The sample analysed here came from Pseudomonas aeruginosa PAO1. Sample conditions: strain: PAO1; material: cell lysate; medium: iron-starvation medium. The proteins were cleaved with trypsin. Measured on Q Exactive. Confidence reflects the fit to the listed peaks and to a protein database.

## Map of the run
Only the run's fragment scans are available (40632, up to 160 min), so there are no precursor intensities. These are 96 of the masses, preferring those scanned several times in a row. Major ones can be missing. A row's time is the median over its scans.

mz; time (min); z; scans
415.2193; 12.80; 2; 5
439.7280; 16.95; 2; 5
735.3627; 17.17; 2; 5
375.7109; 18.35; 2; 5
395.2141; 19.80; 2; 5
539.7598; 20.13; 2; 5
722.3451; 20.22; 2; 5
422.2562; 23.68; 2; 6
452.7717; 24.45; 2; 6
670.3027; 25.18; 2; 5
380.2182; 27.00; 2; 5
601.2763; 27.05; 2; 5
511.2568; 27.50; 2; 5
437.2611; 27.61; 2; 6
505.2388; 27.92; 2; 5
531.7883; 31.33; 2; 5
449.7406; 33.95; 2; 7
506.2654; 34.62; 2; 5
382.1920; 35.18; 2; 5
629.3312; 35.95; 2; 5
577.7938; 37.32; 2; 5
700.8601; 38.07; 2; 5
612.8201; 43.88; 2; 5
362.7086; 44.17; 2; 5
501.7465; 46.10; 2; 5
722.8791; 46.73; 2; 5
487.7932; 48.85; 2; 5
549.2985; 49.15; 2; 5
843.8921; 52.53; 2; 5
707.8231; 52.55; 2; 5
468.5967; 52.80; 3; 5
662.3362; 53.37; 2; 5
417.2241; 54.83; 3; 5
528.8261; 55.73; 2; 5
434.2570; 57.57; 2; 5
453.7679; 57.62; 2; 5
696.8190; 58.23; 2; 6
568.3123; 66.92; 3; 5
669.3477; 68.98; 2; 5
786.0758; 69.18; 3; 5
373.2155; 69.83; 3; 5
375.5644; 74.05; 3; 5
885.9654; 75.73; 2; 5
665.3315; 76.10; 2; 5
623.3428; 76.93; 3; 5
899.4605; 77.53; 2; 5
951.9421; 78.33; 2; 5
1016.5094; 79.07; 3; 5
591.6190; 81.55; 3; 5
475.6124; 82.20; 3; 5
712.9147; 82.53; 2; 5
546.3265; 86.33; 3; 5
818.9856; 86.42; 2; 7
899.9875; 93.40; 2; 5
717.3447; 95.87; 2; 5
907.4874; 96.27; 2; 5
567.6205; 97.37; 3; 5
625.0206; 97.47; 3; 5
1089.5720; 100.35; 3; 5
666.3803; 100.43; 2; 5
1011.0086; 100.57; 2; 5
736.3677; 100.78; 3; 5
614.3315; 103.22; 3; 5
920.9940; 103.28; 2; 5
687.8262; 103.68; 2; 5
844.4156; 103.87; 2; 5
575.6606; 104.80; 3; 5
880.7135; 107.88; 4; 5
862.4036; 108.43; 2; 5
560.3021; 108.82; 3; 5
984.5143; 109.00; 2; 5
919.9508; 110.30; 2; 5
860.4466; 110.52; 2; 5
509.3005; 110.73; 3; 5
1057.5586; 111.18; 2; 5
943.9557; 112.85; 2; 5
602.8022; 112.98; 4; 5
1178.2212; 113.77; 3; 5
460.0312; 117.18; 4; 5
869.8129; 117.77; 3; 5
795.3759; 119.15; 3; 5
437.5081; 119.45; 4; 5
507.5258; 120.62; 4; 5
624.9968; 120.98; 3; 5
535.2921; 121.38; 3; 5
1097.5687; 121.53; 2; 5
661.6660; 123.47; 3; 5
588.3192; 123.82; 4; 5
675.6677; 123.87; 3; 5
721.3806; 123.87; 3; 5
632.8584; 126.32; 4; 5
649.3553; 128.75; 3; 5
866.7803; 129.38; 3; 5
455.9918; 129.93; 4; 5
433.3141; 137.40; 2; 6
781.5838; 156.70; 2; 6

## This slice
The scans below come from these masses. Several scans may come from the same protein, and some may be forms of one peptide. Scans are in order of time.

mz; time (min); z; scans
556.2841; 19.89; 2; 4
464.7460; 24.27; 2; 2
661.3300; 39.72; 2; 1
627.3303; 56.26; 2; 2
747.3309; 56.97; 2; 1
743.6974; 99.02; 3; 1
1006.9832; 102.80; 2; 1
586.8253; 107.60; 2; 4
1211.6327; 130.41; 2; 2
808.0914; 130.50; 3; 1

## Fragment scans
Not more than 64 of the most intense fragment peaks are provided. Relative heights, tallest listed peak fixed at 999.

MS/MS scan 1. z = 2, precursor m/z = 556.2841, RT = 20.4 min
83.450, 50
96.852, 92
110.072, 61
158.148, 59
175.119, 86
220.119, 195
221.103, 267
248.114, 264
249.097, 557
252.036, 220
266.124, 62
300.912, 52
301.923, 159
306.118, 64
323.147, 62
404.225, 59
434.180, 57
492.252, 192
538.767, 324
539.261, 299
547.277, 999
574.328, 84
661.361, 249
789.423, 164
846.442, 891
Peak assignments: parent-18(2+) (547.277), y(8) (846.442), b(2)-17 (249.097), b(2)-18 (248.114), y(6) (661.361), y(9)(2+) (492.252), y(7) (789.423), y(1) (175.119), y(5) (574.328), b(3)-17 (306.118), b(2) (266.124), b(3) (323.147), imm(H) (110.072), y(3) (404.225), b(4)-17 (434.180)
Peptide call: QHGQSGLTQR
ID confidence: very strong, 99%
Source protein: Oligoribonuclease (orn, P57665)

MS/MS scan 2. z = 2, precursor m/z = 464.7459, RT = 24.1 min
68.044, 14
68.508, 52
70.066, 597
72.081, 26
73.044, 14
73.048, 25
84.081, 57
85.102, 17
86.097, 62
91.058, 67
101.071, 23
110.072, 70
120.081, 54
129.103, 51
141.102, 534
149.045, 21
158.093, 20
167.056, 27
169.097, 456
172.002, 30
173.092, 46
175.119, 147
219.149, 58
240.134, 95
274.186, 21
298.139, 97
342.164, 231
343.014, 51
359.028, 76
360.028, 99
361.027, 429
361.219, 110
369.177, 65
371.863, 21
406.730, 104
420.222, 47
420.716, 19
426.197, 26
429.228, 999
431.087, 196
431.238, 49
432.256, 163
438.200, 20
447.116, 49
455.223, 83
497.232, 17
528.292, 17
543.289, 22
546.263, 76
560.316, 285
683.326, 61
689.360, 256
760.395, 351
Peak assignments: no assignments
Peptide call: no reliable match

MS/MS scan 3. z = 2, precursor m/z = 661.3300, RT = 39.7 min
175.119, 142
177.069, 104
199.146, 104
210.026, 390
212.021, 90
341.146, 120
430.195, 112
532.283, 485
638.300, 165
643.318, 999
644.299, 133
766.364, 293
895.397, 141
Peak assignments: y(7) (766.364), y(5) (638.300), y(1) (175.119), y(8) (895.397), int GAPD (341.146), b(2) (199.146)
Peptide call: VVEVEGAPDNHR
ID confidence: strong, 90%
Source protein: Class I SAM-dependent methyltransferase (PA4075, Q9HWV3)

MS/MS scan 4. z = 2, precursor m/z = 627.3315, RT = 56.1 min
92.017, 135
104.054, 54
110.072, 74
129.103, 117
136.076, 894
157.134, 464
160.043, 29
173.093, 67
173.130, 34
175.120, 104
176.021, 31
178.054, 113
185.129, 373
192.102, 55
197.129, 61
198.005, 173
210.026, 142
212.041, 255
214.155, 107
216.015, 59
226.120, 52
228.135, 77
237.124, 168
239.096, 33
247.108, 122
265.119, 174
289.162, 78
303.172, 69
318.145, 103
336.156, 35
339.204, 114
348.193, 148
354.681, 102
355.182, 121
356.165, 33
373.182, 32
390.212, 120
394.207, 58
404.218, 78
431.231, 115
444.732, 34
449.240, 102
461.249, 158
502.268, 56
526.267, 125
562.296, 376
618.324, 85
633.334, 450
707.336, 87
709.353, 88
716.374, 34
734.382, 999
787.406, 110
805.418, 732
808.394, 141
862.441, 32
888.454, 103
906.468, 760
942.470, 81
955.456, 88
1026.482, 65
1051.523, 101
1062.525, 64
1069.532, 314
Peak assignments: y(8) (734.382), imm(Y) (136.076), y(10) (906.468), y(9) (805.418), a(2) (157.134), y(7) (633.334), y(6) (562.296), b(2) (185.129), y(11) (1069.532), int YT (265.119), int YT-28 (237.124), y(5) (461.249), b(3) (348.193), y(11)-18(2+) (526.267), int YT-18 (247.108), y(4) (390.212), b(4)-18 (431.231), y(9)-18 (787.406), y(1) (175.120), y(10)-18 (888.454), int YTA-18 (318.145), b(4) (449.240), y(11)-18 (1051.523), parent-18(2+) (618.324), y(3) (289.162), int TA (173.093), y(9)-18(2+) (394.207), b(5)-18 (502.268), int YTA (336.156), y(8)-18 (716.374), y(10)-18(2+) (444.732), y(4)-17 (373.182)
Peptide call: ALYTATATATGGR
ID confidence: strong, 90%
Source protein: Organic hydroperoxide resistance protein (ohr, Q9HZZ3)

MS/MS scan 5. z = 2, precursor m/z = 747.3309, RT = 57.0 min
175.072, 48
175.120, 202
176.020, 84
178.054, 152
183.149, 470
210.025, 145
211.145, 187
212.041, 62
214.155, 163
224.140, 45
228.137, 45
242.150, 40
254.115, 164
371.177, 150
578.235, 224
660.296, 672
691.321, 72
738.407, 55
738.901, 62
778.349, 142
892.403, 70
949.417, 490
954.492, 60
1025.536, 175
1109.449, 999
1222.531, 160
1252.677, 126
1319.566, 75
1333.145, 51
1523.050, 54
Peak assignments: y(9) (1109.449), y(11)(2+) (660.296), y(8) (949.417), int PI-28 (183.149), y(4) (578.235), y(1) (175.120), int PI (211.145), b(3)-18 (254.115), y(10) (1222.531), int PIC[+57.0215] (371.177), y(6) (778.349), y(5) (691.321), y(7) (892.403), b(2) (175.072)
Peptide call: SSPIC[+57.0215]GNSIC[+57.0215]QDR
ID confidence: very strong, 99%
Source protein: Oligoribonuclease (orn, P57665)

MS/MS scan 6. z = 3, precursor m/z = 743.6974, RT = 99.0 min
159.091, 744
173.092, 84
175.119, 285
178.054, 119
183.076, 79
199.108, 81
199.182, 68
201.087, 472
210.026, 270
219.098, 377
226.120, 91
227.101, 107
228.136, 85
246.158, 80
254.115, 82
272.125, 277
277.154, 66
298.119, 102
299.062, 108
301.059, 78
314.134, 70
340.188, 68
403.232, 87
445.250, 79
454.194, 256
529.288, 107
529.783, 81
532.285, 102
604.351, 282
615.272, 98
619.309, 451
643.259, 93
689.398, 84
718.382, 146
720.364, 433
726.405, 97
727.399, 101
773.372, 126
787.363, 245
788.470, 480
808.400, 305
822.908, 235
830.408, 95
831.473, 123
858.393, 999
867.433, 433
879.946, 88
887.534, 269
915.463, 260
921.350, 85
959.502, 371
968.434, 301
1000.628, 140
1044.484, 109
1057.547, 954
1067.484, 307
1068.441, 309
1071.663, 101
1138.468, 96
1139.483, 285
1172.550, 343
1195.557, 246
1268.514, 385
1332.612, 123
Peak assignments: b(2) (201.087), y(9) (1067.484), y(7) (808.400), y(8) (968.434), y(1) (175.119), b(3) (272.125), b(5)-18 (454.194), y(10) (1195.557), y(15)(2+) (822.908), y(14)(2+) (773.372), y(11) (1332.612), a(2) (173.092), b(3)-18 (254.115), b(2)-18 (183.076)
Peptide call: EAAEALVAAAHQVC[+57.0215]PYSNATR
ID confidence: very strong, 99%
Source protein: Organic hydroperoxide resistance protein (ohr, Q9HZZ3)
Likely interfering peptide: REDVDTAAWQPELVTDAQGK [z=3] - y(4) (403.232), b(5) (615.272), y(6) (619.309), b(7) (787.363), b(8) (858.393), b(9) (1044.484)

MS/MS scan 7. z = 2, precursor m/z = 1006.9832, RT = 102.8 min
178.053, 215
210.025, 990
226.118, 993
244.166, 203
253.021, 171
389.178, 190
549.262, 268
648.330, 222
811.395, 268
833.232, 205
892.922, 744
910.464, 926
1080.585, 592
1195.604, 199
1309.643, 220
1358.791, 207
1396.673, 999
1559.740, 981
Peak assignments: y(13) (1396.673), int PQ (226.118), y(14) (1559.740), y(8) (910.464), y(16)(2+) (892.922), y(10) (1080.585), y(5) (549.262), y(7) (811.395), y(6) (648.330), y(12) (1309.643), y(11) (1195.604)
Peptide call: IDPQYSNDAVVYVTDASR
ID confidence: very strong, 99%
Source protein: Methionine synthase (metH, Q9I2Q2)

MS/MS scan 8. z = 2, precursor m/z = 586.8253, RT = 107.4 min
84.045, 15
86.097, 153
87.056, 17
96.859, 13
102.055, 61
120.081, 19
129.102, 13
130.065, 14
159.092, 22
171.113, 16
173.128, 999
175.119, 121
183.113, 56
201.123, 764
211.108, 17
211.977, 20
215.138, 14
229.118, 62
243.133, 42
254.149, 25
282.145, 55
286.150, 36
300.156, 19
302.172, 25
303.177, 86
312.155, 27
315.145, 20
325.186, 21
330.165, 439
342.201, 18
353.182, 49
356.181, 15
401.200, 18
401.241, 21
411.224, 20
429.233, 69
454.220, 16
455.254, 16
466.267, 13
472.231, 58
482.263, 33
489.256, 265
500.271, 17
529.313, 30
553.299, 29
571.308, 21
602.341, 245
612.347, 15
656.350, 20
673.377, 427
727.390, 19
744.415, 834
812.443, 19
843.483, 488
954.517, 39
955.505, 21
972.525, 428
Peak assignments: a(2) (173.128), y(6) (744.415), b(2) (201.123), y(7) (843.483), b(3) (330.165), y(8) (972.525), y(5) (673.377), y(3) (489.256), y(4) (602.341), imm(L/I) (86.097), y(1) (175.119), y(2) (303.177), b(4) (429.233), int EV (229.118), imm(E) (102.055), y(3)-17 (472.231), b(2)-18 (183.113), int EVA-18 (282.145), int LE (243.133), y(8)-18 (954.517), y(2)-17 (286.150), b(5)-18 (482.263), b(6)-18 (553.299), b(3)-18 (312.155), a(3) (302.172), imm(W) (159.092), y(8)-17 (955.505), a(4) (401.241), b(6) (571.308), b(4)-18 (411.224), int WQ (315.145), y(5)-17 (656.350), y(6)-17 (727.390), int EVA (300.156), int LEV (342.201), b(5) (500.271), int EV-18 (211.108), int VA (171.113), imm(E-18) (84.045), int LE-28 (215.138)
Peptide call: SLEVAALWQR
ID confidence: very strong, 99%
Source protein: Pyochelin biosynthetic protein PchG (pchG, Q9HWG5)

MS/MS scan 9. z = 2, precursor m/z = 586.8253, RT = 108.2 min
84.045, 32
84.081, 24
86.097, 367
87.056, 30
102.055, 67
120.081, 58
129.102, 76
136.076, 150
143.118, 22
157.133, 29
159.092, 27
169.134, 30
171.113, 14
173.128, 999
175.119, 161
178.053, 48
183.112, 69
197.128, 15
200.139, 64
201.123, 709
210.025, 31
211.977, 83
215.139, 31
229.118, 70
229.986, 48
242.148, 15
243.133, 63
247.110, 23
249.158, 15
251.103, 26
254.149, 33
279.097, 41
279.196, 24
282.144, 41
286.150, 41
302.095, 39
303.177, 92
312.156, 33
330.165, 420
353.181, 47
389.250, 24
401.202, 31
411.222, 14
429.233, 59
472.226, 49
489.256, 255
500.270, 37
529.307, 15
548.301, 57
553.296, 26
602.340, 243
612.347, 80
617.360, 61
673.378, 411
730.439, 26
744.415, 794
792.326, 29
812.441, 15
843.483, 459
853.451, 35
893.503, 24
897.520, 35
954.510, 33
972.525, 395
The same precursor as scan 8. The peaks in common include scan 8's y(1), y(2), y(3), y(4), y(5), y(6), y(7) and y(8).
Peak assignments: a(2) (173.128), y(6) (744.415), b(2) (201.123), y(7) (843.483), b(3) (330.165), y(5) (673.378), y(8) (972.525), imm(L/I) (86.097), y(3) (489.256), y(4) (602.340), y(1) (175.119), y(2) (303.177), int EV (229.118), b(2)-18 (183.112), imm(E) (102.055), int LE (243.133), b(4) (429.233), y(3)-17 (472.226), y(2)-17 (286.150), b(5) (500.270), b(3)-18 (312.156), y(8)-18 (954.510), imm(E-18) (84.045), int LE-28 (215.139), imm(W) (159.092), b(6)-18 (553.296), int VA-28 (143.118), int VAA (242.148), int VA (171.113), b(4)-18 (411.222)
Peptide call: SLEVAALWQR
ID confidence: very strong, 99%
Source protein: Pyochelin biosynthetic protein PchG (pchG, Q9HWG5)

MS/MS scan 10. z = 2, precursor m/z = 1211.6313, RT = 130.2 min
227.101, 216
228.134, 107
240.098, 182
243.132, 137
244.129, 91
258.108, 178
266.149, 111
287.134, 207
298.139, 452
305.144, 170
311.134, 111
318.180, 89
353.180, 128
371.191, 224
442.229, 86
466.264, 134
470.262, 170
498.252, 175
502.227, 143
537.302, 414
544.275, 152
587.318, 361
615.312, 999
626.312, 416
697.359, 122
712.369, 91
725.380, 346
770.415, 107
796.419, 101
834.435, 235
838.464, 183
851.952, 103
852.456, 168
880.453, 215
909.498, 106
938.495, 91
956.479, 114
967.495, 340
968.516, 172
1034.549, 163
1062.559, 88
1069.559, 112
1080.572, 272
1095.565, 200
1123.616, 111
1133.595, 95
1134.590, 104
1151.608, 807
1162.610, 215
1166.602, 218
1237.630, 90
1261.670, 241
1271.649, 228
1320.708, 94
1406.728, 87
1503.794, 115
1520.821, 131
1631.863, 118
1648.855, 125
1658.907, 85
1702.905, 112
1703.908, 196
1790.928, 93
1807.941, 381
Peak assignments: b(6) (615.312), b(12) (1151.608), int PEA (298.139), int PASLEQ (626.312), int PPASLA (537.302), y(18) (1807.941), a(6) (587.318), b(10) (967.495), b(11) (1080.572), y(12) (1271.649), int LEQ (371.191), b(9) (880.453), y(3)-18 (287.134), int PASLE (498.252), int LEQV (470.262), y(3) (305.144), a(9) (852.456), b(5) (544.275), int PPASL (466.264), int PPAS (353.180), b(17) (1648.855), int APP (266.149), a(12) (1123.616), b(12)-18 13C (1134.590), b(12)-18 (1133.595), y(18)-17 (1790.928), b(7) (712.369), b(3) (318.180), b(11)-18 (1062.559), b(15) (1406.728), int LEQA (442.229)
Peptide call: LGFPEAPPASLAPASLEQVLEQAS
ID confidence: strong, 90%
Source protein: Pyochelin biosynthetic protein PchG (pchG, Q9HWG5)

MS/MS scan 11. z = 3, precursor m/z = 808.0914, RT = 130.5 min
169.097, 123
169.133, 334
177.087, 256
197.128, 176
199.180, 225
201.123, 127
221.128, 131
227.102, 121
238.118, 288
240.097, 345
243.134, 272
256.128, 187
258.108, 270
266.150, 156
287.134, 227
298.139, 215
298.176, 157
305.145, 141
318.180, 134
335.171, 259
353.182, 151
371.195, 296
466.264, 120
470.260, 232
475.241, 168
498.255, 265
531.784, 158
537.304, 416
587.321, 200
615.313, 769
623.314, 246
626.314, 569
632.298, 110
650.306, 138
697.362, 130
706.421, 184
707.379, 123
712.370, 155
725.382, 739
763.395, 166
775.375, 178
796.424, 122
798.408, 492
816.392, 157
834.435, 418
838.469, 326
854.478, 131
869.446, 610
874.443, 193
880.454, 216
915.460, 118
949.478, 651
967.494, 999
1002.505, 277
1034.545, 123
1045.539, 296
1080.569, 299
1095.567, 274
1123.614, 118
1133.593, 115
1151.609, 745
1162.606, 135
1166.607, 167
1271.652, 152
The same neutral mass as scan 10, in a different charge state and at about the same time. Shared peaks include scan 10's b(6), b(7), b(9), b(10), b(11), b(12), y(3) and y(12).
Peak assignments: b(10) (967.494), b(6) (615.313), b(12) (1151.609), b(10)-18 (949.478), int PASLEQ (626.314), int PPASLA (537.304), b(11) (1080.569), int LEQ (371.195), int PAS-18 (238.118), int PASLE (498.255), y(2) (177.087), int LEQV (470.260), y(3)-18 (287.134), b(9) (880.454), int PEA (298.139), a(6) (587.321), int PAS (256.128), int APP (266.150), b(7) (712.370), y(12) (1271.652), int PPAS (353.182), y(3) (305.145), b(3) (318.180), int PPASL (466.264), a(12) (1123.614), b(12)-18 (1133.593)
Peptide call: LGFPEAPPASLAPASLEQVLEQAS
ID confidence: strong, 90%
Source protein: Pyochelin biosynthetic protein PchG (pchG, Q9HWG5)

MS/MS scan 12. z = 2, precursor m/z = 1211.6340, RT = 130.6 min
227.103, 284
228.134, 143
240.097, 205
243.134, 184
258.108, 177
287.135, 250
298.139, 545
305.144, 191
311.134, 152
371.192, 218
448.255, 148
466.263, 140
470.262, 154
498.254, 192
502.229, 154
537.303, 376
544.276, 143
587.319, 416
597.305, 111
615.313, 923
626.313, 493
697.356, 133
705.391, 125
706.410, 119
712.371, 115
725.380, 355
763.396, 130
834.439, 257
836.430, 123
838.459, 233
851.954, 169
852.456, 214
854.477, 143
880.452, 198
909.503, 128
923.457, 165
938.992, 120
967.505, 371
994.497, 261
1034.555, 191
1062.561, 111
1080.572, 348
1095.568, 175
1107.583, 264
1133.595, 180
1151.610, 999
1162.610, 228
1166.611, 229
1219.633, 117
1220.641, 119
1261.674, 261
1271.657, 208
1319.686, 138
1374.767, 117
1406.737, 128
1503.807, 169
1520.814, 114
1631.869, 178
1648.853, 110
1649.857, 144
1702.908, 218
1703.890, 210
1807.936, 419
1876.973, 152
Same neutral mass as scan 11, in a different charge state and at about the same time. Recurring here: that scan's b(6), b(7), b(9), b(10), b(11), b(12), y(3) and y(12).
Peak assignments: b(12) (1151.610), b(6) (615.313), int PEA (298.139), int PASLEQ (626.313), y(18) (1807.936), a(6) (587.319), int PPASLA (537.303), b(10) (967.505), b(11) (1080.572), y(3)-18 (287.135), int LEQ (371.192), a(9) (852.456), y(12) (1271.657), b(9) (880.452), int PASLE (498.254), y(3) (305.144), b(12)-18 (1133.595), int LEQV (470.262), b(17) 13C (1649.857), b(5) (544.276), int PPASL (466.263), b(14) (1319.686), b(15) (1406.737), b(7) (712.371), b(6)-18 (597.305), b(11)-18 (1062.561), b(17) (1648.853)
Peptide call: LGFPEAPPASLAPASLEQVLEQAS
ID confidence: strong, 90%
Source protein: Pyochelin biosynthetic protein PchG (pchG, Q9HWG5)

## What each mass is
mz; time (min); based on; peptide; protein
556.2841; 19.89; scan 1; QHGQSGLTQR; orn
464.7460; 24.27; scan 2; unknown; -
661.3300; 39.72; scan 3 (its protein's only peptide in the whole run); VVEVEGAPDNHR; Class I SAM-dependent methyltransferase (Q9HWV3) (rests on one peptide)
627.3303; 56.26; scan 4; ALYTATATATGGR; ohr
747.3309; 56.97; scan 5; SSPIC[+57.0215]GNSIC[+57.0215]QDR; orn
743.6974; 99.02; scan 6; EAAEALVAAAHQVC[+57.0215]PYSNATR; ohr
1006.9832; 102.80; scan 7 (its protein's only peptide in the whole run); IDPQYSNDAVVYVTDASR; metH (rests on one peptide)
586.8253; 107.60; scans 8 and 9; SLEVAALWQR; pchG
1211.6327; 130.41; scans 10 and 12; LGFPEAPPASLAPASLEQVLEQAS; pchG
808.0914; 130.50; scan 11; LGFPEAPPASLAPASLEQVLEQAS; pchG

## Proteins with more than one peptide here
- Scans 1 and 5: 2 peptides of Oligoribonuclease (orn, P57665). These scans cover residues 64-73 and 100-112 of its 180 residues.
- Scans 4 and 6: 2 peptides of Organic hydroperoxide resistance protein (ohr, Q9HZZ3). These scans cover residues 6-18 and 111-131 of its 142 residues.
- Scans 8, 9, 10, 11 and 12: 2 peptides of Pyochelin biosynthetic protein PchG (pchG, Q9HWG5). These scans cover residues 312-321 and 326-349 of its 349 residues.